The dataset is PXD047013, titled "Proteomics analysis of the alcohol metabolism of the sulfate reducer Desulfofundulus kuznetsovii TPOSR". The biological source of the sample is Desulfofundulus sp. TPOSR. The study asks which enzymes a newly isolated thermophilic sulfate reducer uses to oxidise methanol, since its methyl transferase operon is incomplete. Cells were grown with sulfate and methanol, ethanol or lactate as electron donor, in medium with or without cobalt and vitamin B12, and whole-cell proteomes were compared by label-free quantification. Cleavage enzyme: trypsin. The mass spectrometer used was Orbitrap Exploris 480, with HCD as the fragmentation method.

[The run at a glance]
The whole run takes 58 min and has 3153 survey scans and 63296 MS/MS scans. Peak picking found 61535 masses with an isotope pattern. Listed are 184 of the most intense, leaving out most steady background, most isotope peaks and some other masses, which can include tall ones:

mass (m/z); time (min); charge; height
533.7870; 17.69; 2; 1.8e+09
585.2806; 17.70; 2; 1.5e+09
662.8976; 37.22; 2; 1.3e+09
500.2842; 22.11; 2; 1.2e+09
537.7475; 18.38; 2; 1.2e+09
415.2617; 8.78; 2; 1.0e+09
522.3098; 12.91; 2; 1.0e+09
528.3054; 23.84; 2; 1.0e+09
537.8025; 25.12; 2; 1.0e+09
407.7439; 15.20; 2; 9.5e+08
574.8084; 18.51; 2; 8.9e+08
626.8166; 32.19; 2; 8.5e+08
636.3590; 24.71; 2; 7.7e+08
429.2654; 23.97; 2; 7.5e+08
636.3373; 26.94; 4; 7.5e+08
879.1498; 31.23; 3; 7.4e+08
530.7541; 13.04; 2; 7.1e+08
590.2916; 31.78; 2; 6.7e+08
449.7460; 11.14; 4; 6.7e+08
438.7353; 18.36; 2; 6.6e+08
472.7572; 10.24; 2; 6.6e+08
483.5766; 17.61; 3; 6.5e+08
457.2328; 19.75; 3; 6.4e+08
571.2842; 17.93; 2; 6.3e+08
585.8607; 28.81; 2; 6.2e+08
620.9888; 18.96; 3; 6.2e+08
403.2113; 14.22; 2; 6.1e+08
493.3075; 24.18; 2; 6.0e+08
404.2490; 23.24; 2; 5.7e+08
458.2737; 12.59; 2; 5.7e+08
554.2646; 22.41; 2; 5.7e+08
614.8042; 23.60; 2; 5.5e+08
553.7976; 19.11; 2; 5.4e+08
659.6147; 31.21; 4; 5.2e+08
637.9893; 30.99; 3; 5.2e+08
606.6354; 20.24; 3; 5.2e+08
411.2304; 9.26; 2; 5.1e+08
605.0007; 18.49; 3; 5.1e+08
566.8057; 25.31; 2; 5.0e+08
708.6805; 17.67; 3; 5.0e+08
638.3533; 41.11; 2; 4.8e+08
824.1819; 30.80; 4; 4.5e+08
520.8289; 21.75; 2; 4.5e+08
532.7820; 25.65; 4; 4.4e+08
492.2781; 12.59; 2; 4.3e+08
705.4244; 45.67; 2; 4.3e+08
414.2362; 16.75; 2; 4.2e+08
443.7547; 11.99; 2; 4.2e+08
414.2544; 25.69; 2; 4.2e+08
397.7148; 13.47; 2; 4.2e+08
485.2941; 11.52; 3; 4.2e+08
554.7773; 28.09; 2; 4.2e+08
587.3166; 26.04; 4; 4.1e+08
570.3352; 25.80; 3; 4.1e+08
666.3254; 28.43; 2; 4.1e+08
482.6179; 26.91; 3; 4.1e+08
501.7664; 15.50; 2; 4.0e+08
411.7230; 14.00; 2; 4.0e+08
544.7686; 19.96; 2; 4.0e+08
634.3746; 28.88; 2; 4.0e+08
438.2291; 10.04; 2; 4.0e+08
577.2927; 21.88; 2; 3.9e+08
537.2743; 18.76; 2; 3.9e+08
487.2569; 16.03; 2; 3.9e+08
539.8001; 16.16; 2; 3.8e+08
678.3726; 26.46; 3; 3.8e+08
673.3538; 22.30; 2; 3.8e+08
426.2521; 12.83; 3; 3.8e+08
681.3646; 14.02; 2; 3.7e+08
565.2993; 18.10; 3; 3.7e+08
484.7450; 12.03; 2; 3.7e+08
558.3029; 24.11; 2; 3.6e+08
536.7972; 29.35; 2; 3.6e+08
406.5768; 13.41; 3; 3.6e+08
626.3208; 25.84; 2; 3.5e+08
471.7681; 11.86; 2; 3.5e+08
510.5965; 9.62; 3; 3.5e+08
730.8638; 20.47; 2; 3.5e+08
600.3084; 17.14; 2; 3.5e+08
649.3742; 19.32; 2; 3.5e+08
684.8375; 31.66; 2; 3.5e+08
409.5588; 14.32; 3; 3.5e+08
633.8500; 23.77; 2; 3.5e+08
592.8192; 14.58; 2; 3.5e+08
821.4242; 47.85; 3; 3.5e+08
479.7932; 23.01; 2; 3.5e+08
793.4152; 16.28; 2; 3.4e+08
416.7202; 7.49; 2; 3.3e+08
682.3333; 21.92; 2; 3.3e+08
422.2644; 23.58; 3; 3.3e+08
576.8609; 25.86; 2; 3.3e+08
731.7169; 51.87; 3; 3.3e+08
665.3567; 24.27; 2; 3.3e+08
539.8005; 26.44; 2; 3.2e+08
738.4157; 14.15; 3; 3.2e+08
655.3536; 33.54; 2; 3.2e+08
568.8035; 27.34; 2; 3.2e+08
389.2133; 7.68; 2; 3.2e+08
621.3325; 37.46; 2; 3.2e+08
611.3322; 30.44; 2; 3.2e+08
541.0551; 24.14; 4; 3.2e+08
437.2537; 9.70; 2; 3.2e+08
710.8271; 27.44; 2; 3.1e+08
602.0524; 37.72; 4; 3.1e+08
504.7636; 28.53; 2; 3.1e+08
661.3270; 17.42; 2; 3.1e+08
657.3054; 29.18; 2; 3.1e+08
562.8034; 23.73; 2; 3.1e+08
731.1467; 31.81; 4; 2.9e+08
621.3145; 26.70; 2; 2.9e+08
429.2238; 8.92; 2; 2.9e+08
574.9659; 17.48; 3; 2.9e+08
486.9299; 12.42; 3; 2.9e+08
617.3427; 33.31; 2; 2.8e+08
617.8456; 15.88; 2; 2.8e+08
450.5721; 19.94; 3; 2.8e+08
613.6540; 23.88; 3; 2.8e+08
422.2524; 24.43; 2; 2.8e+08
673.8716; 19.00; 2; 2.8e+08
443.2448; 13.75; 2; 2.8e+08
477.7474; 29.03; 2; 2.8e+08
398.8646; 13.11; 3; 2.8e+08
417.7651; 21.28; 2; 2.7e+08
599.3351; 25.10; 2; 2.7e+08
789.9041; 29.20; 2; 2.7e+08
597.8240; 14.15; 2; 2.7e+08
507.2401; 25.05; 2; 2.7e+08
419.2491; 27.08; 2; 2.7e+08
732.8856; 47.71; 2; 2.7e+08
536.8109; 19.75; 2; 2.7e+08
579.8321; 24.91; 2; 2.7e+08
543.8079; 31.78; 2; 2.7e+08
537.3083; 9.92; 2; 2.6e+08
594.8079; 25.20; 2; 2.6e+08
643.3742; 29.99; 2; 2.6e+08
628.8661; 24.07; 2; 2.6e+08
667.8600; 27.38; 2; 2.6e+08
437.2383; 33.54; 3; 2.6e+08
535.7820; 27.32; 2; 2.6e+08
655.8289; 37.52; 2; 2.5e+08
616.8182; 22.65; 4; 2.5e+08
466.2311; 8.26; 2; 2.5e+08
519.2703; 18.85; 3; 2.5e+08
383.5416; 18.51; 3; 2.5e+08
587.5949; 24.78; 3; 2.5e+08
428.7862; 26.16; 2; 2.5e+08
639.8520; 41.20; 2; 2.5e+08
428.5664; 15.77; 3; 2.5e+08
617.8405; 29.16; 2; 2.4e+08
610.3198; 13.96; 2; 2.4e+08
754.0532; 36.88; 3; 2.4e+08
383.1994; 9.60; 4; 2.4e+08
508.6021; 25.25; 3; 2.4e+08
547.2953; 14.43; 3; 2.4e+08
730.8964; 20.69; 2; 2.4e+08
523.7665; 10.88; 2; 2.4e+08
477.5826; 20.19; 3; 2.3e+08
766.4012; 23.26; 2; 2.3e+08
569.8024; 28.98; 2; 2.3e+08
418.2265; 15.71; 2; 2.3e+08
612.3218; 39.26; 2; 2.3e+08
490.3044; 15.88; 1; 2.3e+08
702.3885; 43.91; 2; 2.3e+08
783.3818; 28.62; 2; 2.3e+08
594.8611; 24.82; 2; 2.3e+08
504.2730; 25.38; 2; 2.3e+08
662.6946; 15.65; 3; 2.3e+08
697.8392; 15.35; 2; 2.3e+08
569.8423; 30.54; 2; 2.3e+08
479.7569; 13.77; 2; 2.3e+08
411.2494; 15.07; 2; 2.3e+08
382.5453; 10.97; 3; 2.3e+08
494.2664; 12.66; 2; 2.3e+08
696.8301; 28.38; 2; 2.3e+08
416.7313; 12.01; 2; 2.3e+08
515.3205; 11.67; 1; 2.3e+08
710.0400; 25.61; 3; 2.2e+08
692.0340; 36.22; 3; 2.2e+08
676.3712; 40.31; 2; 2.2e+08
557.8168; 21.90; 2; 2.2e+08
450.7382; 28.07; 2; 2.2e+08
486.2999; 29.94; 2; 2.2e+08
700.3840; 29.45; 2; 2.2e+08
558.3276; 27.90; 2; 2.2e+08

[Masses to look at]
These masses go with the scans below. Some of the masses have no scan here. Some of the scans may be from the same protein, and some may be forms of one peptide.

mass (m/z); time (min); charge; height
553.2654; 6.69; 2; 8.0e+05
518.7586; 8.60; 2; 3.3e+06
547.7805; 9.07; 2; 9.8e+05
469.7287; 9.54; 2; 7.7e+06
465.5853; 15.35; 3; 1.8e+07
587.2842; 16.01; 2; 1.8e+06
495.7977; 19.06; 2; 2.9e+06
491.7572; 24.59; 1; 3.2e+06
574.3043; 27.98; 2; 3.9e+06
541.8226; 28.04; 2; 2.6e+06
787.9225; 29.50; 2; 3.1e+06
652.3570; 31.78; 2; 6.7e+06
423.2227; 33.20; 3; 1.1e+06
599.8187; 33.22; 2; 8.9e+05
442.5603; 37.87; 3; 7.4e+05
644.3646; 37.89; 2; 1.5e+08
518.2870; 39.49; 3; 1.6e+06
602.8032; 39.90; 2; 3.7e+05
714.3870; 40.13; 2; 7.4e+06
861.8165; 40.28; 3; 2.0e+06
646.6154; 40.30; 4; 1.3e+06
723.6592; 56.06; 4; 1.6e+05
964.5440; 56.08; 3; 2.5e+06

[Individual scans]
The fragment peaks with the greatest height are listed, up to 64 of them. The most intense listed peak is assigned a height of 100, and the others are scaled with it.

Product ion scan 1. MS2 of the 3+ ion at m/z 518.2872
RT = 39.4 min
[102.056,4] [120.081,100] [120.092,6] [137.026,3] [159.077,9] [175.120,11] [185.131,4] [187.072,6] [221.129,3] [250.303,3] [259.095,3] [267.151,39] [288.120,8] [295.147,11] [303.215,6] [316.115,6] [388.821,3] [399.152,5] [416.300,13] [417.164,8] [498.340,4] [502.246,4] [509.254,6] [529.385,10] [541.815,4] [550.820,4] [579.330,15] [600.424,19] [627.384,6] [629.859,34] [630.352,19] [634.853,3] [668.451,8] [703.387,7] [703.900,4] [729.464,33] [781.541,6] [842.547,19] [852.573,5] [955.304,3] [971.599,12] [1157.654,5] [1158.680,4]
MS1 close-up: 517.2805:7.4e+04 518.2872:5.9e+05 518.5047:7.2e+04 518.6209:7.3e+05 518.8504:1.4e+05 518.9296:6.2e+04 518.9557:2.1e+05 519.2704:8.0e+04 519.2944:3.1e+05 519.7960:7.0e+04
Ranked matches:
- FFTGEEIEAILKR - 99%
Source protein: Aspartate--tRNA(Asp/Asn) ligase (aspS, A0A1M6IE55, Desulfofundulus thermosubterraneus)
Assignments: 120.08 is imm(F) | 267.15 is a2 | 629.86 is y11++ | 729.46 is y6 | 600.42 is y5 | 842.55 is y7 | 579.33 is y10++ | 416.30 is y3 | 971.60 is y8 | 295.15 is b2 | 175.12 is y1 | 529.39 is y4 | 159.08 is int. TG | 417.16 is int. TGEE | 288.12 is int. TGE | 703.39 is y12++ | 187.07 is int. GE | 316.12 is int. GEE | 303.22 is y2 | 1157.65 is y10 | 102.06 is imm(E) | 541.82 is y9-H2O++ | 185.13 is int. AI | 550.82 is y9++ | 259.10 is int. EE

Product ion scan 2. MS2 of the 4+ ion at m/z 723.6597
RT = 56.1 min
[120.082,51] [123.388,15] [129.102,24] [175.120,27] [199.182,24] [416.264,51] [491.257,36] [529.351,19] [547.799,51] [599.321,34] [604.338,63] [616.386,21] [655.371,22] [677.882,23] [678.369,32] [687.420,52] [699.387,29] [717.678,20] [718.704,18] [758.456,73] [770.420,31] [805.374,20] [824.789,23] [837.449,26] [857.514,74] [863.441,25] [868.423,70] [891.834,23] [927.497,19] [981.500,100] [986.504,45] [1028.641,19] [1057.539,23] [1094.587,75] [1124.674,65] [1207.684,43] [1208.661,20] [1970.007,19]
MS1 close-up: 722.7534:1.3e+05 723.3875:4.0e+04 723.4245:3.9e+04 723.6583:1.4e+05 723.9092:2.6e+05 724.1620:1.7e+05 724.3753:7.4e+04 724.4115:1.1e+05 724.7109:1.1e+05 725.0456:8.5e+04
Ranked matches:
- RLEAEPGDLLLFVADQPAVVAASLGALR - 99%
Source protein: Aspartate--tRNA(Asp/Asn) ligase (aspS, A0A1M6IE55, Desulfofundulus thermosubterraneus)
Assignments: 981.50 is b9 | 1094.59 is b10 | 857.51 is y9 | 758.46 is y8 | 868.42 is b8 | 1124.67 is y12 | 604.34 is b11++ | 687.42 is y7 | 120.08 is imm(F) | 547.80 is b10++ | 416.26 is y4 | 1207.68 is b11 | 491.26 is b9++ | 599.32 is b5 | 678.37 is b6-H2O | 175.12 is y1 | 677.88 is b12++ | 616.39 is y6 | 529.35 is y5

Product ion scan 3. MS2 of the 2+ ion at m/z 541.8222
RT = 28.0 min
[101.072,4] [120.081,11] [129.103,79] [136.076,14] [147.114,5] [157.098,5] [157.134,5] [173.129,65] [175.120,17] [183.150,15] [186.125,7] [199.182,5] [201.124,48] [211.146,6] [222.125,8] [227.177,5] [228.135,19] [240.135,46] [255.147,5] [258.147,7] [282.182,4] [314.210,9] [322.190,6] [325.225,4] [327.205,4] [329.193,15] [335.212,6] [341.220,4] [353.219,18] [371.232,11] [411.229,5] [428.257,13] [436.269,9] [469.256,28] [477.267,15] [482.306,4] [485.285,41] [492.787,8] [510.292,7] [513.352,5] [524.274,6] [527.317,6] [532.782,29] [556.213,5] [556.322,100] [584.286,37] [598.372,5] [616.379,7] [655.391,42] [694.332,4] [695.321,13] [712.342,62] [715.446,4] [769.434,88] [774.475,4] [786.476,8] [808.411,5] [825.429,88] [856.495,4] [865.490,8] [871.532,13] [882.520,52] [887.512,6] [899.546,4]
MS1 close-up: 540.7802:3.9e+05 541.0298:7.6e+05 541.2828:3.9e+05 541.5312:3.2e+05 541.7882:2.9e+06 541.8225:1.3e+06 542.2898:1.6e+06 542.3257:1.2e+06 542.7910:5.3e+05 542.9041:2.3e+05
Ranked matches:
- SLLNVAGVGPR - 99%
Source protein: Holliday junction branch migration complex subunit RuvA (ruvA, A0A1M6H725, Desulfofundulus thermosubterraneus)
Assignments: 556.32 is y6 | 769.43 is y8 | 129.10 is int. GV-CO | 173.13 is a2 | 882.52 is y9 | 201.12 is b2 | 655.39 is y7 | 485.29 is y5 | 228.14 is int. LN | 175.12 is y1 | 329.19 is y3 | 314.21 is b3 | 865.49 is y9-NH3 | 510.29 is b5-NH3 | 527.32 is b5 | 199.18 is int. LL-CO | 227.18 is int. LL | 411.23 is b4-NH3 | 255.15 is y2-NH3 | 157.10 is int. GV | 327.21 is int. LNV | 341.22 is int. LLN
Apparently also in the isolation window: EKLQDFFR (2+), giving 258.15 is b2 | 322.19 is y2 | 371.23 is b3 | 469.26 is y3 | 584.29 is y4 | 712.34 is y5 | 825.43 is y6

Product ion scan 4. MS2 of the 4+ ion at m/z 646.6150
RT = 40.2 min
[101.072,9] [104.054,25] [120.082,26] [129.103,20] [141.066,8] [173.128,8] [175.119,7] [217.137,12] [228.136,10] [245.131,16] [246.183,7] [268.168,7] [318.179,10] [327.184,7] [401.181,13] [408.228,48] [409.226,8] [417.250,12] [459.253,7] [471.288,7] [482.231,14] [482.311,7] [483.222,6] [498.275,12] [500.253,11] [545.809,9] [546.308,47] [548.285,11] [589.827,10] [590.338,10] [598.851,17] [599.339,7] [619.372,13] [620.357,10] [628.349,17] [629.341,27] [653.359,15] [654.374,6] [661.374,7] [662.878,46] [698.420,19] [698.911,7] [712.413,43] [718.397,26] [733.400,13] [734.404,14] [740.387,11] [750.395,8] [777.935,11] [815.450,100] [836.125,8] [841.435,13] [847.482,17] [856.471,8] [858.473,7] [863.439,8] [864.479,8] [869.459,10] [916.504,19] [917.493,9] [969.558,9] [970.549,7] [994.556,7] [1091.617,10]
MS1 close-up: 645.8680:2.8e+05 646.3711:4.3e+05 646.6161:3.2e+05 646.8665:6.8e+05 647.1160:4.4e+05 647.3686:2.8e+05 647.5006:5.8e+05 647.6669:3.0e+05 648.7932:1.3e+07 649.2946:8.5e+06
Ranked matches:
- KVEKLD[Methyl]EIVQAGVMLTPGLMVNGK - 40%
- KVE[Methyl]KLDEIVQAGVMLTPGLMVNGK - 15%
- KVEKLDE[Methyl]IVQAGVMLTPGLMVNGK - 15%
- KVEK[Methyl]LDEIVQAGVMLTPGLMVNGK - 10%
- anything else - 20%
Positional isomers that this scan does not fully resolve.
Source protein: Thioredoxin family protein (GFC01_01020, A0A6N7IMN0, Desulfofundulus thermobenzoicus)
Assignments (best match): 815.45 is y8 | 408.23 is y8++ | 662.88 is b12++ | 712.41 is b13++ | 718.40 is y7 | 104.05 is imm(M) | 129.10 is y1-H2O | 916.50 is y9 | 598.85 is b10++ | 245.13 is int. ML | 498.28 is int. PGLMV | 417.25 is y4 | 217.14 is int. ML-CO | 777.94 is b14++ | 548.29 is y5 | 228.14 is int. VQ | 589.83 is y22++++ | 318.18 is y3 | 590.34 is b16+++ | 101.07 is imm(Q) | 969.56 is b8 | 864.48 is y17++ | 856.47 is b7 | 268.17 is int. PGL | 661.37 is y6 | 654.37 is b12-NH3++

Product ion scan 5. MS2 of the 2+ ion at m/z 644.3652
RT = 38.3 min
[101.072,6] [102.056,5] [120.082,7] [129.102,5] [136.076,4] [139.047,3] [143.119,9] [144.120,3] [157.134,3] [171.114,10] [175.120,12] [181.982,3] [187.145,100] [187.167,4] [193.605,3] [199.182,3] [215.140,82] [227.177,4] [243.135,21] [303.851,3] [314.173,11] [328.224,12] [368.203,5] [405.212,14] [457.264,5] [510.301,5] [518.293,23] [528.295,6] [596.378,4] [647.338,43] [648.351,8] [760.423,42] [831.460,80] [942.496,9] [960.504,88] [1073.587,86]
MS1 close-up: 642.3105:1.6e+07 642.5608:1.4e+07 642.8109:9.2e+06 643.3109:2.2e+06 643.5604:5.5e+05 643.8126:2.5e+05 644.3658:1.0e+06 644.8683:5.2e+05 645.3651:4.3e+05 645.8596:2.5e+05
Ranked matches:
- TLLEALEITER - 99%
Source protein: Formiminotetrahydrofolate cyclodeaminase (SAMN02745219_02209, A0A1M6I5P9, Desulfofundulus thermosubterraneus)
Assignments: 187.15 is a2 | 960.50 is y8 | 1073.59 is y9 | 215.14 is b2 | 831.46 is y7 | 647.34 is y5 | 760.42 is y6 | 518.29 is y4 | 243.14 is int. LE | 405.21 is y3 | 328.22 is b3 | 175.12 is y1 | 314.17 is int. LEA | 942.50 is y8-H2O | 457.26 is b4 | 102.06 is imm(E) | 227.18 is int. LL | 199.18 is int. LL-CO

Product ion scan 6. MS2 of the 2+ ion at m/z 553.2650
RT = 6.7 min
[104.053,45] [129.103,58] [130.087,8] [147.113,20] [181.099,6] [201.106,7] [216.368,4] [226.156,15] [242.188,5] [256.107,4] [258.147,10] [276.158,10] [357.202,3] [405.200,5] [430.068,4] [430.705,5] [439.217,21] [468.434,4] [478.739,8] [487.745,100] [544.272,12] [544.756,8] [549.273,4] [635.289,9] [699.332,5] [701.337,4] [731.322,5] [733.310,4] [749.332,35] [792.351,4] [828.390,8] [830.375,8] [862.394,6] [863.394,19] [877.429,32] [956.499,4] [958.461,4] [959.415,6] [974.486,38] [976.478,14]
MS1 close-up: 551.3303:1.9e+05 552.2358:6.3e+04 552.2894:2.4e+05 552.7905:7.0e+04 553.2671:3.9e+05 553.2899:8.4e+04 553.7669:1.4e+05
Ranked matches:
- MPKNTEEEK - 99%
Source protein: Formiminotetrahydrofolate cyclodeaminase (SAMN02745219_02209, A0A1M6I5P9, Desulfofundulus thermosubterraneus)
Assignments: 487.75 is y8++ | 129.10 is y1-H2O | 104.05 is imm(M) | 974.49 is y8 | 749.33 is y6 | 877.43 is y7 | 439.22 is y7++ | 147.11 is y1 | 226.16 is int. PK | 258.15 is y2-H2O | 276.16 is y2 | 635.29 is y5 | 544.76 is prec-NH3++ | 478.74 is y8-H2O++ | 130.09 is y1-NH3 | 830.38 is b7 | 201.11 is a2 | 959.42 is b8 | 731.32 is y6-H2O | 699.33 is int. PKNTEE | 405.20 is y3 | 430.71 is y7-NH3++ | 701.34 is b6 | 357.20 is b3

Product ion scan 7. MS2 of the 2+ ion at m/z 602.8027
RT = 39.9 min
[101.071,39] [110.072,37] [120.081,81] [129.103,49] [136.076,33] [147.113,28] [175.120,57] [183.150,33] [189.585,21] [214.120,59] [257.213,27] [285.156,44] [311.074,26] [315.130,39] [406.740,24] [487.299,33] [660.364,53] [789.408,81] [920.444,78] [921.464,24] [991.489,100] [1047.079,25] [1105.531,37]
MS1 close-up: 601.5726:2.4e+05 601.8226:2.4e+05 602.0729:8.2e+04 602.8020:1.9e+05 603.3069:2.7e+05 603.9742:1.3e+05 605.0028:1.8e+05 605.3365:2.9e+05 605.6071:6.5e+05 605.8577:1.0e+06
Ranked matches:
- VNAMEIWWR - 99%
Source protein: Conserved hypothetical integral membrane protein (SAMN02745219_01008, A0A1M6DUS0, Desulfofundulus thermosubterraneus)
Assignments: 991.49 is y7 | 789.41 is y5 | 920.44 is y6 | 214.12 is b2 | 175.12 is y1 | 660.36 is y4 | 285.16 is b3 | 1105.53 is y8

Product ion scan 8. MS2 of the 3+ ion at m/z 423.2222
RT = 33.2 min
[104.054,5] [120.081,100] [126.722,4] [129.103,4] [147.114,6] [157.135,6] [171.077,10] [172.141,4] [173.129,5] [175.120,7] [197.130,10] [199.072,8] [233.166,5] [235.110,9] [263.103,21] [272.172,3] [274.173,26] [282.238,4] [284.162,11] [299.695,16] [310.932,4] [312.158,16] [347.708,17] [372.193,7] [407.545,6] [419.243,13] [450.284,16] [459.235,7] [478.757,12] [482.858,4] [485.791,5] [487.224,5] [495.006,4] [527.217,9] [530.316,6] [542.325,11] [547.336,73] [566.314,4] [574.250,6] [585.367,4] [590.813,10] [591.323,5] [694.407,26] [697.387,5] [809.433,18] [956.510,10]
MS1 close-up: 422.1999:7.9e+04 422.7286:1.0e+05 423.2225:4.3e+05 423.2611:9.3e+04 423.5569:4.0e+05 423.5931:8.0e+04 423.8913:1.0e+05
Ranked matches:
- SE[Dehydrated]IFDFPFRK - 70%
- S[Dehydrated]EIFDFPFRK - 15%
Positional isomers that this scan does not fully resolve.
Source protein: Formiminotetrahydrofolate cyclodeaminase (SAMN02745219_02209, A0A1M6I5P9, Desulfofundulus thermosubterraneus)
Assignments (best match): 120.08 is imm(F) | 547.34 is y4 | 694.41 is y5 | 274.17 is y4++ | 263.10 is int. FD | 809.43 is y6 | 347.71 is y5++ | 312.16 is b3 | 450.28 is y3 | 478.76 is y7++ | 284.16 is a3 | 956.51 is y7 | 171.08 is a2 | 590.81 is y9++ | 235.11 is int. FD-CO | 199.07 is b2 | 372.19 is int. E[Dehydrated]IF | 147.11 is y1 | 574.25 is b5 | 530.32 is y4-NH3 | 487.22 is int. E[Dehydrated]IFD | 129.10 is y1-H2O

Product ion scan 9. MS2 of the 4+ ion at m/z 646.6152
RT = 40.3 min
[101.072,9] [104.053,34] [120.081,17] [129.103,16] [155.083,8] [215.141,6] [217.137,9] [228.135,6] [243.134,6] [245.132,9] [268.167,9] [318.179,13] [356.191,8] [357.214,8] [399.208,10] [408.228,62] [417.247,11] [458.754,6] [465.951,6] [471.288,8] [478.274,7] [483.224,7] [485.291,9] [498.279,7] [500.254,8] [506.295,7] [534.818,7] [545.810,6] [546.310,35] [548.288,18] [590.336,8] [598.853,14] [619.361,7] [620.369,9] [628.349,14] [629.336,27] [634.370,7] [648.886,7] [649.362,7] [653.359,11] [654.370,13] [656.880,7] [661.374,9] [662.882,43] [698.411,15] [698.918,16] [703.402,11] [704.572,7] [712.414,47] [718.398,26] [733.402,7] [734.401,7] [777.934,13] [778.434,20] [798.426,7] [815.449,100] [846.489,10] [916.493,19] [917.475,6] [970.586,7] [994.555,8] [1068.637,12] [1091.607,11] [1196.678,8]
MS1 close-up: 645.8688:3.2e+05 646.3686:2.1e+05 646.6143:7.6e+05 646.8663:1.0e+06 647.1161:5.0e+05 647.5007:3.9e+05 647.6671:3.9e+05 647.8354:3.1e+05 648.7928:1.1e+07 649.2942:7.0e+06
Ranked matches:
- KVEKLD[Methyl]EIVQAGVMLTPGLMVNGK - 50%
- KVEKLDE[Methyl]IVQAGVMLTPGLMVNGK - 20%
- KVEK[Methyl]LDEIVQAGVMLTPGLMVNGK - 15%
- anything else - 15%
Positional isomers that this scan does not fully resolve.
Source protein: Thioredoxin family protein (GFC01_01020, A0A6N7IMN0, Desulfofundulus thermobenzoicus)
Assignments (best match): 815.45 is y8 | 408.23 is y8++ | 712.41 is b13++ | 662.88 is b12++ | 104.05 is imm(M) | 718.40 is y7 | 778.43 is b14++ isotope | 916.49 is y9 | 548.29 is y5 | 129.10 is y1-H2O | 598.85 is b10++ | 777.93 is b14++ | 318.18 is y3 | 654.37 is b12-NH3++ | 1068.64 is b9 | 417.25 is y4 | 703.40 is b13-H2O++ | 399.21 is int. PGLM | 661.37 is y6 | 217.14 is int. ML-CO | 245.13 is int. ML | 485.29 is b8++ | 101.07 is imm(Q) | 268.17 is int. PGL | 357.21 is b3 | 155.08 is int. PG | 590.34 is b16+++ | 1196.68 is b10 | 798.43 is y8-NH3 | 634.37 is b11++ | 534.82 is b9++ | 506.30 is y10-H2O++ | 498.28 is int. PGLMV | 243.13 is int. LD[Methyl] | 458.75 is y9++ | 215.14 is int. LT | 228.14 is int. VQ

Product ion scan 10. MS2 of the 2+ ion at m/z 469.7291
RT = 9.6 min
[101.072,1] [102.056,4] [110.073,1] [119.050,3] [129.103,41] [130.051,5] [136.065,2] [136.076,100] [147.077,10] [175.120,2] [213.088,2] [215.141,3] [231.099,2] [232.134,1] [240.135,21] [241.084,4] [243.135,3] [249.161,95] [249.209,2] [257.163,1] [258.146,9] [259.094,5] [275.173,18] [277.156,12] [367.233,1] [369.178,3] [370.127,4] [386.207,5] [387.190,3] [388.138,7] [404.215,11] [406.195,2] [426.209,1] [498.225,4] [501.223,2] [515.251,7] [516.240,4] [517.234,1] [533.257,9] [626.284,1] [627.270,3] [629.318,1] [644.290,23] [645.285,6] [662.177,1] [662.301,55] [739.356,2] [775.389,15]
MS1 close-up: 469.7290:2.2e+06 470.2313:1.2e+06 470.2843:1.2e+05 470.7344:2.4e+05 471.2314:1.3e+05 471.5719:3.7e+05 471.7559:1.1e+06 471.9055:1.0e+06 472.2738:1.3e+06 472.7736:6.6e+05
Ranked matches:
- YIEEEKQ - 99%
Source protein: Thioredoxin family protein (GFC01_01020, A0A6N7IMN0, Desulfofundulus thermobenzoicus)
Assignments: 136.08 is imm(Y) | 249.16 is a2 | 662.30 is y5 | 644.29 is y5-H2O | 275.17 is y2 | 775.39 is y6 | 277.16 is b2 | 404.22 is y3 | 147.08 is y1 | 533.26 is y4 | 258.15 is y2-NH3 | 388.14 is int. EEE | 515.25 is y4-H2O | 386.21 is y3-H2O | 259.09 is int. EE | 130.05 is y1-NH3 | 370.13 is int. EEE-H2O | 241.08 is int. EE-H2O | 102.06 is imm(E) | 215.14 is int. IE-CO | 387.19 is y3-NH3 | 243.14 is int. IE | 406.20 is b3 | 501.22 is int. IEEE | 231.10 is int. EE-CO | 517.23 is b4-H2O | 257.16 is y2-H2O | 101.07 is imm(Q)

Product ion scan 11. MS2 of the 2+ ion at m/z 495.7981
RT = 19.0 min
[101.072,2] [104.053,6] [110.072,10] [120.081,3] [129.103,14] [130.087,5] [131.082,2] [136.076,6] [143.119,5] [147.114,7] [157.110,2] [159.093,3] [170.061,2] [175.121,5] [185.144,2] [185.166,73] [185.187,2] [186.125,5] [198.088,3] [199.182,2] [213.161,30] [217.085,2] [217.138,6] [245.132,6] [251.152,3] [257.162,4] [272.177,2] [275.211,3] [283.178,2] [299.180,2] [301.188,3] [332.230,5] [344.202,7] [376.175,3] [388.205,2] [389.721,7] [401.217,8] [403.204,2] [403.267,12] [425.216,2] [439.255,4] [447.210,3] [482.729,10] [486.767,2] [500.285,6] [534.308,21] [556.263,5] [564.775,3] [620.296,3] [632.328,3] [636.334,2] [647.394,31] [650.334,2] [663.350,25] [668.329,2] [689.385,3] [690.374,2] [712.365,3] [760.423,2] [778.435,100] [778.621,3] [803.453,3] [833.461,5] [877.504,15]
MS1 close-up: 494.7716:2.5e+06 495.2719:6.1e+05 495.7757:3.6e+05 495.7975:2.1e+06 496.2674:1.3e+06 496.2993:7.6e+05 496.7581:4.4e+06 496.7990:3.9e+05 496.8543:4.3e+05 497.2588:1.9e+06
Ranked matches:
- LVMLMAGKK - 99%
Source protein: Aspartate--tRNA(Asp/Asn) ligase (aspS, A0A1M6IE55, Desulfofundulus thermosubterraneus)
Assignments: 778.44 is y7 | 185.17 is a2 | 647.39 is y6 | 213.16 is b2 | 534.31 is y5 | 877.50 is y8 | 129.10 is y1-H2O | 403.27 is y4 | 389.72 is y7++ | 344.20 is b3 | 147.11 is y1 | 104.05 is imm(M) | 245.13 is int. ML | 217.14 is int. ML-CO | 332.23 is y3 | 130.09 is y1-NH3 | 186.13 is int. GK | 257.16 is int. AGK | 439.26 is y8++ | 447.21 is int. MLMA | 376.18 is int. MLM | 275.21 is y2 | 388.21 is int. MAGK

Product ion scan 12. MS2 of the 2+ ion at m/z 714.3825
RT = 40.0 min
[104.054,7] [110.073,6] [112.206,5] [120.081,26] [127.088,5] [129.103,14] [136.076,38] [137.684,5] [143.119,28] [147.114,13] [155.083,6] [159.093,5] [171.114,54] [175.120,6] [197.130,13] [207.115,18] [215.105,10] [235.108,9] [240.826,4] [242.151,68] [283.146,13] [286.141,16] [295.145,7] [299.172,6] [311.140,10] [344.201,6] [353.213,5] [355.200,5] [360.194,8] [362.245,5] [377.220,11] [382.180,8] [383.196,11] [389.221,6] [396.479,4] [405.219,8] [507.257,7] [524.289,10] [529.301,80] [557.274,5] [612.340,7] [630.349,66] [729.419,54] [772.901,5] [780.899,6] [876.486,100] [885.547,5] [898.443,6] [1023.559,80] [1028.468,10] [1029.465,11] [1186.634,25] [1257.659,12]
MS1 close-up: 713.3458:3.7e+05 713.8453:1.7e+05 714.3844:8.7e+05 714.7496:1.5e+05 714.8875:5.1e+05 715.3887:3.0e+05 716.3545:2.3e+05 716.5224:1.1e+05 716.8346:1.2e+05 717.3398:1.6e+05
Ranked matches:
- GLAYFFVTPEGVK - 99%
Source protein: Aspartate--tRNA(Asp/Asn) ligase (aspS, A0A1M6IE55, Desulfofundulus thermosubterraneus)
Assignments: 876.49 is y8 | 529.30 is y5 | 1023.56 is y9 | 242.15 is b3 | 630.35 is y6 | 729.42 is y7 | 171.11 is b2 | 136.08 is imm(Y) | 143.12 is a2 | 120.08 is imm(F) | 207.12 is int. AY-CO | 286.14 is int. EGV | 129.10 is y1-H2O | 147.11 is y1 | 283.15 is int. YF-CO | 1257.66 is y11 | 377.22 is a4 | 383.20 is int. PEGV | 311.14 is int. YF | 235.11 is int. AY | 405.22 is b4 | 382.18 is int. AYF | 295.15 is int. FF | 612.34 is y6-H2O

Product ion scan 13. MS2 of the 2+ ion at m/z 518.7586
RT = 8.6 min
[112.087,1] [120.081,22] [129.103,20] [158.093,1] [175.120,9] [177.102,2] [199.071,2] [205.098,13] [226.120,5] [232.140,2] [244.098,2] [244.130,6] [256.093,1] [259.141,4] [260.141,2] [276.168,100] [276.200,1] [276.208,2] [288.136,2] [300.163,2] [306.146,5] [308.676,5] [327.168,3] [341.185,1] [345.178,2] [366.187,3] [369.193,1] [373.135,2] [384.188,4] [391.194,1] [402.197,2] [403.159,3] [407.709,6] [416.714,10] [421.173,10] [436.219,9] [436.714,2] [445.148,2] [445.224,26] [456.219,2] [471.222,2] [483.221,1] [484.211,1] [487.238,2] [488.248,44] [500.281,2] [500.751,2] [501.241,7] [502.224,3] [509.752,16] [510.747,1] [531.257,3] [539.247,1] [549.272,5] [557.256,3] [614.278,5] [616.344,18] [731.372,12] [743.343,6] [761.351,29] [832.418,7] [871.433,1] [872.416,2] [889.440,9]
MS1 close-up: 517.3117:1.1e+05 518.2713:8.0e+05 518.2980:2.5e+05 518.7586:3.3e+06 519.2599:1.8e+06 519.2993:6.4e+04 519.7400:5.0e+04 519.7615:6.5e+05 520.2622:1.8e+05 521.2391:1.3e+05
Ranked matches:
- FGTDKPDTR - 99%
Source protein: Aspartate--tRNA(Asp/Asn) ligase (aspS, A0A1M6IE55, Desulfofundulus thermosubterraneus)
Assignments: 276.17 is y2 | 488.25 is y4 | 761.35 is b7 | 445.22 is y8++ | 120.08 is imm(F) | 616.34 is y5 | 509.75 is prec-H2O++ | 205.10 is b2 | 731.37 is y6 | 416.71 is y7++ | 421.17 is b4 | 436.22 is y8-H2O++ | 175.12 is y1 | 889.44 is y8 | 832.42 is y7 | 244.13 is int. DK | 743.34 is b7-H2O | 407.71 is y7-H2O++ | 549.27 is b5 | 308.68 is y5++ | 306.15 is b3 | 259.14 is y2-NH3 | 327.17 is int. TDK-H2O | 366.19 is y6++ | 403.16 is b4-H2O | 531.26 is b5-H2O | 177.10 is a2 | 288.14 is b3-H2O | 300.16 is y5-NH3++ | 345.18 is int. TDK | 471.22 is y4-NH3 | 436.71 is y8-NH3++ | 872.42 is y8-NH3 | 402.20 is int. GTDK | 341.19 is int. DKP | 158.09 is y1-NH3 | 391.19 is y3 | 112.09 is imm(R-NH3) | 871.43 is y8-H2O

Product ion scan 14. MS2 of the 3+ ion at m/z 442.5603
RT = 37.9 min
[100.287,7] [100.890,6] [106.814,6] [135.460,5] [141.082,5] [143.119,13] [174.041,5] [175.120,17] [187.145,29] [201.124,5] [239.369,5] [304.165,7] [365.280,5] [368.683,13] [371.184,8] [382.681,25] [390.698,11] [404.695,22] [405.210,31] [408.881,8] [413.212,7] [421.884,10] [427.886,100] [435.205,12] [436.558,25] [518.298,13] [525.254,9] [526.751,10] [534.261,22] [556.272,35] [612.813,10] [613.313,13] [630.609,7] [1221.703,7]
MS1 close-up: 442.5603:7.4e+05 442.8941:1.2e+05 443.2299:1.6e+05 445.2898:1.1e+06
Relative to scan 5, this peptide measures about 37.94 Da heavier. Shared peaks include that scan's y1, y3 and y4.
Ranked matches:
- TLLEALEITER, carrying a calcium ion in place of two protons (+37.947 Da) at an undetermined site - 90%
Source protein: Formiminotetrahydrofolate cyclodeaminase (SAMN02745219_02209, A0A1M6I5P9, Desulfofundulus thermosubterraneus)
Assignments: 556.27 is y9++ | 405.21 is y3 | 187.15 is a2 | 436.56 is prec-H2O+++ | 175.12 is y1 | 518.30 is y4 | 613.31 is y10++ isotope | 435.21 is y7++ | 612.81 is y10++ | 408.88 is y10+++ | 371.18 is y9+++ | 304.17 is y2

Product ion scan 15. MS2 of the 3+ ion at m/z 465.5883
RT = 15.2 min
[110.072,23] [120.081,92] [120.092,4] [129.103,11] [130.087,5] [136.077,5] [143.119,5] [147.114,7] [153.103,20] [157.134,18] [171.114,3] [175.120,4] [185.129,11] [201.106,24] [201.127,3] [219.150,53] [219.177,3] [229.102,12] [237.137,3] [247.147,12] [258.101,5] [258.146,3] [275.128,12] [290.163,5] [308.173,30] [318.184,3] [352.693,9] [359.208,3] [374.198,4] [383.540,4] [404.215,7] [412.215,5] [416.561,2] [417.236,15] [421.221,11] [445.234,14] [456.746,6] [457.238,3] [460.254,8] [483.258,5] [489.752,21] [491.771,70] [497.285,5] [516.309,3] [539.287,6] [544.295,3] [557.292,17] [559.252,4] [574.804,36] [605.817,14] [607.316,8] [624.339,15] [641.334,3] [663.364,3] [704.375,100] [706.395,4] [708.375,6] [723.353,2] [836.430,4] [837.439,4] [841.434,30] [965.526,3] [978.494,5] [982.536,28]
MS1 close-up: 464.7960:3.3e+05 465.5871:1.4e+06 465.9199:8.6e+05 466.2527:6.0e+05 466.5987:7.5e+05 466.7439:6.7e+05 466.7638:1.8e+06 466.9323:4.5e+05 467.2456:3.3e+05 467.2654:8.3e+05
Ranked matches:
- FVAVHHPFTSPR - 90%
Source protein: Aspartate--tRNA(Asp/Asn) ligase (aspS, A0A1M6IE55, Desulfofundulus thermosubterraneus)
Assignments: 704.38 is y6 | 120.08 is imm(F) | 219.15 is a2 | 574.80 is y10++ | 841.43 is y7 | 308.17 is int. AVH | 110.07 is imm(H) | 489.75 is y8++ | 624.34 is y11++ | 445.23 is int. AVHH | 275.13 is int. HH | 247.15 is b2 | 421.22 is y7++ | 352.69 is y6++ | 607.32 is y5 | 460.25 is y4 | 539.29 is y9++ | 978.49 is y8 | 412.22 is y7-H2O++ | 143.12 is int. VA-CO | 175.12 is y1 | 383.54 is y10+++ | 374.20 is int. VHH | 318.18 is b3 | 171.11 is int. VA | 359.21 is y3 | 237.14 is int. VH | 416.56 is y11+++

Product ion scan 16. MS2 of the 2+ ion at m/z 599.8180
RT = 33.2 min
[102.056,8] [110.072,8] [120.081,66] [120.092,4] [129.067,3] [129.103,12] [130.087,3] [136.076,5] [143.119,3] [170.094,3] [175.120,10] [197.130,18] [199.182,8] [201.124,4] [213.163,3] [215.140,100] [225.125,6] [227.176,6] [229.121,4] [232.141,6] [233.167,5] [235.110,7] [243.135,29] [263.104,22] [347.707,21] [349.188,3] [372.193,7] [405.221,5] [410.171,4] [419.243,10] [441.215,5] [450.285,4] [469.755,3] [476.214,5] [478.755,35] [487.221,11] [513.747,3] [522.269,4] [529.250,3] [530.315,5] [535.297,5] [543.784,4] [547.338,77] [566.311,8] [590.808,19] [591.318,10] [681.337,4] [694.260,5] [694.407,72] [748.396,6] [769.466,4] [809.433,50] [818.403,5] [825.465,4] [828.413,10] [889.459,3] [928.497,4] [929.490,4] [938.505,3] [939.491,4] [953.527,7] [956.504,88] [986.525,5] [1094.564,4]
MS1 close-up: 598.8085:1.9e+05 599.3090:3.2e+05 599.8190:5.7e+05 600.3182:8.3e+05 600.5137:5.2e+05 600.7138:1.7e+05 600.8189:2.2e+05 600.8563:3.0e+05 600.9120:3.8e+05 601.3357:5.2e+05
Ranked matches:
- EIFDFPFRK - 99%
Source protein: Formiminotetrahydrofolate cyclodeaminase (SAMN02745219_02209, A0A1M6I5P9, Desulfofundulus thermosubterraneus)
Assignments: 215.14 is a2 | 956.50 is y7 | 547.34 is y4 | 694.41 is y5 | 120.08 is imm(F) | 809.43 is y6 | 478.76 is y7++ | 243.14 is b2 | 263.10 is int. FD | 347.71 is y5++ | 590.81 is prec-H2O++ | 129.10 is y1-H2O | 487.22 is b4-H2O | 102.06 is a1 | 372.19 is b3-H2O | 235.11 is int. FD-CO | 225.13 is b2-H2O | 530.32 is y4-NH3 | 535.30 is y8++ | 405.22 is y6++ | 450.29 is y3 | 410.17 is int. FDF | 469.76 is y7-H2O++ | 130.09 is y1-NH3

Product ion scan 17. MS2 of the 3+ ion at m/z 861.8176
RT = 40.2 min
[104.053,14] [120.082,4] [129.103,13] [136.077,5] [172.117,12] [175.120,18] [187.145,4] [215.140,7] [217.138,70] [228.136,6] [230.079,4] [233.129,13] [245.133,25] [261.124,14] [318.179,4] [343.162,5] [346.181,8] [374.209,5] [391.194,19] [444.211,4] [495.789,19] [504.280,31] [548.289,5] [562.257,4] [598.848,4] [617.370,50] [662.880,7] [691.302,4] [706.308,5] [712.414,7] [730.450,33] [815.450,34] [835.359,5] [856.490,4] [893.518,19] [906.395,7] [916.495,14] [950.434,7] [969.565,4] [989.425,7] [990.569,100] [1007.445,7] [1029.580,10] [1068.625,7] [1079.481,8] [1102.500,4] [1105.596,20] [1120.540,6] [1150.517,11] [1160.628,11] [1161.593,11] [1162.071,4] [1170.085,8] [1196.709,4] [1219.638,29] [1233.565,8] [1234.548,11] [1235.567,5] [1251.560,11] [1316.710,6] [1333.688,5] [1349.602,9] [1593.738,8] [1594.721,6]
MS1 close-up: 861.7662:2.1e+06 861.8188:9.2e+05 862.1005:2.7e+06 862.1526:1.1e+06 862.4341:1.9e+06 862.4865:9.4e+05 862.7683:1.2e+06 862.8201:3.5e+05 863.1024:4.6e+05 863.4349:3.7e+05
Ranked matches:
- KVEKLD[Methyl]EIVQAGVMLTPGLMVNGK - 40%
- KVE[Methyl]KLDEIVQAGVMLTPGLMVNGK - 20%
- KVEKLDE[Methyl]IVQAGVMLTPGLMVNGK - 20%
- KVEK[Methyl]LDEIVQAGVMLTPGLMVNGK - 10%
Positional isomers that this scan does not fully resolve.
Source protein: Thioredoxin family protein (GFC01_01020, A0A6N7IMN0, Desulfofundulus thermobenzoicus)
Assignments (best match): 815.45 is y8 | 1105.60 is y21-NH3++ | 916.50 is y9 | 104.05 is imm(M) | 129.10 is y1-H2O | 1160.63 is y11 | 1029.58 is y10 | 346.18 is int. MLT | 712.41 is b13++ | 662.88 is b12++ | 1068.63 is b9 | 228.14 is int. AGV | 1316.71 is y13 | 548.29 is y5 | 598.85 is b10++ | 318.18 is y3 | 969.57 is b8

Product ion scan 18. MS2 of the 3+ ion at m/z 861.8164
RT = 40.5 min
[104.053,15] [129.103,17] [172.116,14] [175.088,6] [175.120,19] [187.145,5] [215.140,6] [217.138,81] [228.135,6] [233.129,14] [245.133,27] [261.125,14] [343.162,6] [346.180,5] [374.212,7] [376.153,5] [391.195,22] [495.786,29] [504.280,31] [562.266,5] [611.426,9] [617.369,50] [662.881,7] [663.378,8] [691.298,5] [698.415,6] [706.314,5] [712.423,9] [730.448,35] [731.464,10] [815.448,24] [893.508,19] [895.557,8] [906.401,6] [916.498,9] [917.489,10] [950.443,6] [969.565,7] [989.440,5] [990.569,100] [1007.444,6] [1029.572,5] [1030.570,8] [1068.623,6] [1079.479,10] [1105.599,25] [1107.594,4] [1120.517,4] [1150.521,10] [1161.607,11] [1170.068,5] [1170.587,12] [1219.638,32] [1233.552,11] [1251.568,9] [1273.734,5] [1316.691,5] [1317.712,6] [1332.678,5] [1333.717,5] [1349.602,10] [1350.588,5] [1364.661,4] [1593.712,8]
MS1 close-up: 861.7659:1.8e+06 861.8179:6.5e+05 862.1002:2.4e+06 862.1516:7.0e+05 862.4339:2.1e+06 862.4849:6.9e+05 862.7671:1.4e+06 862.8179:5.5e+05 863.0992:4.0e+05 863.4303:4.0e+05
Ranked matches:
- KVEKLD[Methyl]EIVQAGVMLTPGLMVNGK - 20%
- KVE[Methyl]KLDEIVQAGVMLTPGLMVNGK - 10%
- KVEKLDE[Methyl]IVQAGVMLTPGLMVNGK - 5%
- anything else - 65%
Positional isomers that this scan does not fully resolve.
Source protein: Thioredoxin family protein (GFC01_01020, A0A6N7IMN0, Desulfofundulus thermobenzoicus), if the peptide is right
Assignments (best match): 1219.64 is y23-NH3++ | 1105.60 is y21-NH3++ | 815.45 is y8 | 129.10 is y1-H2O | 104.05 is imm(M) | 712.42 is b13++ | 916.50 is y9 | 663.38 is b12++ isotope | 969.57 is b8 | 662.88 is b12++ | 1068.62 is b9 | 1029.57 is y10 | 1316.69 is y13

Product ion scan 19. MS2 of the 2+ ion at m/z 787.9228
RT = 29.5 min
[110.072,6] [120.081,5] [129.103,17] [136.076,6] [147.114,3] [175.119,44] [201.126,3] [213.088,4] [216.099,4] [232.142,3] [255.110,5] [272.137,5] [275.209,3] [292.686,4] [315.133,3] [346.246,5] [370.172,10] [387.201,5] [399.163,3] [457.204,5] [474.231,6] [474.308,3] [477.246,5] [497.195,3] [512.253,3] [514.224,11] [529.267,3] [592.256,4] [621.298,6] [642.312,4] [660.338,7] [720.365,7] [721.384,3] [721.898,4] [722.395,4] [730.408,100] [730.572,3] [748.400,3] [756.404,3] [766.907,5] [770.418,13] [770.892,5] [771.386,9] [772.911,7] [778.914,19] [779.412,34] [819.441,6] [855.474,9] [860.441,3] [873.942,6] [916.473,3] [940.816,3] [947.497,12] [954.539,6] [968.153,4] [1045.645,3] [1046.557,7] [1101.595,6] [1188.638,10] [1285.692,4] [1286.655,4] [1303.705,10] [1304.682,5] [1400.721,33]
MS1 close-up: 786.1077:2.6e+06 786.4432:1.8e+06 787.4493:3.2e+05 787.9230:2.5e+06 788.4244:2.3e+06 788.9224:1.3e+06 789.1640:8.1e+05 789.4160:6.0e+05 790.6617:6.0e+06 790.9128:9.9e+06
Ranked matches:
- DRSGLVQVVFSPDR - 99%
Source protein: Aspartate--tRNA(Asp/Asn) ligase (aspS, A0A1M6IE55, Desulfofundulus thermosubterraneus)
Assignments: 730.41 is y13++ | 175.12 is y1 | 779.41 is prec-NH3++ | 1400.72 is b13 | 778.91 is prec-H2O++ | 947.50 is y8 | 1188.64 is b11 | 370.17 is y3-NH3 | 1303.71 is y12 | 855.47 is b8 | 1046.56 is y9 | 720.37 is y6 | 621.30 is y5 | 1101.60 is b10 | 954.54 is b9 | 819.44 is y7 | 474.23 is y4 | 387.20 is y3 | 272.14 is b2 | 255.11 is b2-NH3 | 120.08 is imm(F) | 457.20 is y4-NH3 | 722.40 is y13-NH3++ isotope | 1285.69 is b12 | 1286.66 is y12-NH3 | 721.90 is y13-NH3++ | 213.09 is int. PD | 756.40 is b7 | 512.25 is b5-NH3 | 529.27 is b5 | 399.16 is b4-NH3

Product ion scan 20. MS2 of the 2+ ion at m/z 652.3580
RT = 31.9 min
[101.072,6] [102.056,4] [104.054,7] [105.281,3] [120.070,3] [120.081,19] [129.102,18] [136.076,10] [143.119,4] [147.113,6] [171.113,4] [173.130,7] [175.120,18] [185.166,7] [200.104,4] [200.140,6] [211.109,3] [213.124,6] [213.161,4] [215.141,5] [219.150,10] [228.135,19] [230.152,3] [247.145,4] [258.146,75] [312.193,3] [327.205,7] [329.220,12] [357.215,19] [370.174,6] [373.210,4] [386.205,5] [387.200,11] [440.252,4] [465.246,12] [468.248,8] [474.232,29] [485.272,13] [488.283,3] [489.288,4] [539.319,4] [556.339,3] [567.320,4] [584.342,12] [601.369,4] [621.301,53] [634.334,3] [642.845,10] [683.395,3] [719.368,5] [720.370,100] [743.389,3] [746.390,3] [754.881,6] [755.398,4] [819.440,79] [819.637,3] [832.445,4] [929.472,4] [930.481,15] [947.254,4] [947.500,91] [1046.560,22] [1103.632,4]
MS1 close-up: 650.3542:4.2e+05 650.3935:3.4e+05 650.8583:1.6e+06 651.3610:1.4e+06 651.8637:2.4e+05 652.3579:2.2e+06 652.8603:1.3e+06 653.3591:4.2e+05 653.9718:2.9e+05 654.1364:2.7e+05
Relative to scan 19, this peptide measures about 271.13 Da lighter. Shared peaks include scan 19's y1, y3, y4, y5, y6, y7, y8 and y9. Shifted by that mass: scan 19's b7 to 485.27 (b5 here), b8 to 584.34 (b6 here).
Ranked matches:
- SGLVQVVFSPDR - 99%
Source protein: Aspartate--tRNA(Asp/Asn) ligase (aspS, A0A1M6IE55, Desulfofundulus thermosubterraneus)
Assignments: 720.37 is y6 | 947.50 is y8 | 819.44 is y7 | 258.15 is b3 | 621.30 is y5 | 474.23 is y4 | 1046.56 is y9 | 228.14 is int. VQ | 120.08 is imm(F) | 357.22 is b4 | 175.12 is y1 | 485.27 is b5 | 584.34 is b6 | 465.25 is y8-H2O++ | 329.22 is a4 | 387.20 is y3 | 219.15 is int. VF-CO | 468.25 is b5-NH3 | 185.17 is int. LV-CO | 327.21 is int. VQV | 101.07 is imm(Q) | 200.14 is int. VQ-CO | 370.17 is y3-NH3 | 143.12 is int. GL-CO | 247.15 is int. VF | 213.16 is int. LV | 567.32 is b6-NH3 | 171.11 is int. GL | 230.15 is a3

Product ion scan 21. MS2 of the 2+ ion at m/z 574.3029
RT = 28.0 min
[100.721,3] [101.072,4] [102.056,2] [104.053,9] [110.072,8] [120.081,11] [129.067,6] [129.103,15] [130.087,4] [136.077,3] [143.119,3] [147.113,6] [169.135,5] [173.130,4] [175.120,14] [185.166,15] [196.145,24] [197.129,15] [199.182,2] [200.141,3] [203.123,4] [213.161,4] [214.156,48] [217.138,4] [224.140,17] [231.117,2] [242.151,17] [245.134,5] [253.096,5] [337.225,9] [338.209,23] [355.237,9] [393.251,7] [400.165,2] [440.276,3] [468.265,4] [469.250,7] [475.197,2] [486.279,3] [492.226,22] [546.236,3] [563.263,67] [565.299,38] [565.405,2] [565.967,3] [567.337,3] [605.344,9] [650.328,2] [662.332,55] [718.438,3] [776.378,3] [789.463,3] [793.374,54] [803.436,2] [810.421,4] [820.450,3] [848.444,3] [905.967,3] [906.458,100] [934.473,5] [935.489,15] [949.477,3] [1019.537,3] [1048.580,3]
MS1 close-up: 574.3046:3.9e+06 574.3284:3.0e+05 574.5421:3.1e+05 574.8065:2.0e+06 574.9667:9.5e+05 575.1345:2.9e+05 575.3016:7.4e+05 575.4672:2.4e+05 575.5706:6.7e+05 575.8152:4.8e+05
Ranked matches:
- QILMVAGMER - 99%
Source protein: Aspartate--tRNA(Asp/Asn) ligase (aspS, A0A1M6IE55, Desulfofundulus thermosubterraneus)
Assignments: 906.46 is y8 | 563.26 is y5 | 662.33 is y6 | 793.37 is y7 | 214.16 is a2 | 565.30 is prec-H2O++ | 338.21 is b3-NH3 | 492.23 is y4 | 224.14 is b2-H2O | 242.15 is b2 | 175.12 is y1 | 337.23 is b3-H2O | 355.24 is b3 | 104.05 is imm(M) | 469.25 is b4-NH3 | 129.07 is int. AG | 245.13 is int. LM | 468.27 is b4-H2O | 217.14 is int. LM-CO | 101.07 is a1 | 203.12 is int. MV-CO | 546.24 is y5-NH3 | 1019.54 is y9 | 486.28 is b4 | 567.34 is b5-H2O | 102.06 is imm(E) | 231.12 is int. MV | 475.20 is y4-NH3

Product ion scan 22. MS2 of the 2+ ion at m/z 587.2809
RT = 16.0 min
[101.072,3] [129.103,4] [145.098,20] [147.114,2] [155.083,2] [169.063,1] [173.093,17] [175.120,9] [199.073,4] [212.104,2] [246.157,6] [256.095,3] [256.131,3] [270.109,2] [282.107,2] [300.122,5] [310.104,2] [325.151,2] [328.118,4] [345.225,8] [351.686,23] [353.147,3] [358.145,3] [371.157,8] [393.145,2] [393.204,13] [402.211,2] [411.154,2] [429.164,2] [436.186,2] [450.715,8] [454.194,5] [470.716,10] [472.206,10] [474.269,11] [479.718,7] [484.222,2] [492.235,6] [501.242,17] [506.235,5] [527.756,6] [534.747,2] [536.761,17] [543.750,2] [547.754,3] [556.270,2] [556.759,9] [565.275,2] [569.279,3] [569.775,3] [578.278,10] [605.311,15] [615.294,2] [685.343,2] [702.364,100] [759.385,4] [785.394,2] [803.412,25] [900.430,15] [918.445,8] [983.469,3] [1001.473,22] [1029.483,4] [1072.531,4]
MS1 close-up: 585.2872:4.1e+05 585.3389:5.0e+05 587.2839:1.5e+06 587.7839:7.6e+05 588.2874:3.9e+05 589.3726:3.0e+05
Ranked matches:
- TATD[Dehydrated]TPMEVAR - 55%
- TAT[Dehydrated]DTPMEVAR - 30%
Positional isomers that this scan does not fully resolve.
Source protein: Formiminotetrahydrofolate cyclodeaminase (SAMN02745219_02209, A0A1M6I5P9, Desulfofundulus thermosubterraneus)
Assignments (best match): 702.36 is y6 | 803.41 is y7 | 351.69 is y6++ | 1001.47 is y9 | 145.10 is a2 | 536.76 is y10++ | 173.09 is b2 | 501.24 is y9++ | 900.43 is y8 | 605.31 is y5 | 393.20 is y7-H2O++ | 474.27 is y4 | 472.21 is b5 | 578.28 is prec-H2O++ | 175.12 is y1 | 371.16 is b4 | 345.23 is y3 | 450.72 is y8++ | 527.76 is y10-H2O++ | 492.24 is y9-H2O++ | 246.16 is y2 | 454.19 is b5-H2O | 300.12 is int. TD[Dehydrated]T | 199.07 is int. TD[Dehydrated] | 256.13 is b3-H2O | 353.15 is b4-H2O | 358.15 is int. PME | 983.47 is y9-H2O | 785.39 is y7-H2O | 402.21 is y7++ | 155.08 is b2-H2O | 282.11 is int. TD[Dehydrated]T-H2O | 685.34 is y6-NH3 | 270.11 is int. ATD[Dehydrated]

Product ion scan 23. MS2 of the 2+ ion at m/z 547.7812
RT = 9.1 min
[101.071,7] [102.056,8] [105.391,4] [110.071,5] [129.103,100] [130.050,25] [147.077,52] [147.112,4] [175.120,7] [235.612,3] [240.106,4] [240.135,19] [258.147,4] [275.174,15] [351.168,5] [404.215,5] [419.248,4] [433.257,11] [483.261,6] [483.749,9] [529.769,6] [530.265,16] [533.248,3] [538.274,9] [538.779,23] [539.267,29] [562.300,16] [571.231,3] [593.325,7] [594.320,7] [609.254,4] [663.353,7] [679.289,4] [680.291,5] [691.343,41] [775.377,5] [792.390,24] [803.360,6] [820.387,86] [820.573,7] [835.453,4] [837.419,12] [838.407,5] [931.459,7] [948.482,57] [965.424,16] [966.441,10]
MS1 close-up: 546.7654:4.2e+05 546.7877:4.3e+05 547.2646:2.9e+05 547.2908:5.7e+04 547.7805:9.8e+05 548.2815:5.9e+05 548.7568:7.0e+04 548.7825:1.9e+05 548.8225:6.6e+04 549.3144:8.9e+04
Against scan 10, this peptide measures about 156.10 Da heavier. Shared peaks include scan 10's y1, y2 and y3. Shifted by that mass: scan 10's b2 to 433.26 (b3 here), b3 to 562.30 (b4 here).
Ranked matches:
- RYIEEEKQ - 99%
Source protein: Thioredoxin family protein (GFC01_01020, A0A6N7IMN0, Desulfofundulus thermobenzoicus)
Assignments: 820.39 is b6 | 948.48 is b7 | 147.08 is y1 | 691.34 is b5 | 539.27 is prec-NH3++ | 130.05 is y1-NH3 | 792.39 is a6 | 538.78 is prec-H2O++ | 562.30 is b4 | 275.17 is y2 | 433.26 is b3 | 102.06 is imm(E) | 663.35 is a5 | 101.07 is imm(Q) | 931.46 is b7-NH3 | 803.36 is b6-NH3 | 404.22 is y3 | 258.15 is y2-NH3

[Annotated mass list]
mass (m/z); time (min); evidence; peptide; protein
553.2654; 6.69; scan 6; MPKNTEEEK; Formiminotetrahydrofolate cyclodeaminase (A0A1M6I5P9)
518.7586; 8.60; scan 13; FGTDKPDTR; aspS
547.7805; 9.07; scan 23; RYIEEEKQ; Thioredoxin family protein (A0A6N7IMN0)
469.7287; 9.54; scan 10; YIEEEKQ; Thioredoxin family protein (A0A6N7IMN0)
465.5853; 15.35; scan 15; FVAVHHPFTSPR; aspS
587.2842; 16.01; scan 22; TATD[Dehydrated]TPMEVAR (site uncertain); Formiminotetrahydrofolate cyclodeaminase (A0A1M6I5P9)
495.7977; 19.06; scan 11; LVMLMAGKK; aspS
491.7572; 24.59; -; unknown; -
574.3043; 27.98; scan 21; QILMVAGMER; aspS
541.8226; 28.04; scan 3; SLLNVAGVGPR; ruvA
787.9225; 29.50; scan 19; DRSGLVQVVFSPDR; aspS
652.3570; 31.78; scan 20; SGLVQVVFSPDR; aspS
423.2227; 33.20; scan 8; SE[Dehydrated]IFDFPFRK (site uncertain); Formiminotetrahydrofolate cyclodeaminase (A0A1M6I5P9)
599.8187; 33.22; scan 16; EIFDFPFRK; Formiminotetrahydrofolate cyclodeaminase (A0A1M6I5P9)
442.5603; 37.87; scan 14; TLLEALEITER plus a calcium ion in place of two protons (+37.947 Da), site not determined; Formiminotetrahydrofolate cyclodeaminase (A0A1M6I5P9)
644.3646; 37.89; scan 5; TLLEALEITER; Formiminotetrahydrofolate cyclodeaminase (A0A1M6I5P9)
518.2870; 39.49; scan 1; FFTGEEIEAILKR; aspS
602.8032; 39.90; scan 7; VNAMEIWWR; Conserved hypothetical integral membrane protein (A0A1M6DUS0)
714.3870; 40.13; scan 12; GLAYFFVTPEGVK; aspS
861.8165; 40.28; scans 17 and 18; KVEKLD[Methyl]EIVQAGVMLTPGLMVNGK (site uncertain); Thioredoxin family protein (A0A6N7IMN0)
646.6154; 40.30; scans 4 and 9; KVEKLD[Methyl]EIVQAGVMLTPGLMVNGK (site uncertain); Thioredoxin family protein (A0A6N7IMN0)
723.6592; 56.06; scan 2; RLEAEPGDLLLFVADQPAVVAASLGALR; aspS
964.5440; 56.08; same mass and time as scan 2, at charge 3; RLEAEPGDLLLFVADQPAVVAASLGALR; aspS

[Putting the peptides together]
- Scans 1, 2, 11, 12, 13, 15, 19, 20 and 21: 9 peptides of Aspartate--tRNA(Asp/Asn) ligase (aspS, A0A1M6IE55, Desulfofundulus thermosubterraneus). These scans cover residues 48-61, 210-219, 291-299, 359-371, 377-416, 451-462 and 545-553 of its 599 residues.
- Scans 4, 9, 10, 17 and 23: 3 peptides of Thioredoxin family protein (GFC01_01020, A0A6N7IMN0, Desulfofundulus thermobenzoicus). These scans cover residues 35-58 and 73-80 of its 80 residues. Scan 18 may belong here too.
- Scans 5, 6, 8, 14, 16 and 22: 5 peptides of Formiminotetrahydrofolate cyclodeaminase (SAMN02745219_02209, A0A1M6I5P9, Desulfofundulus thermosubterraneus). These scans cover residues 2-11, 94-102 and 115-136 of its 210 residues.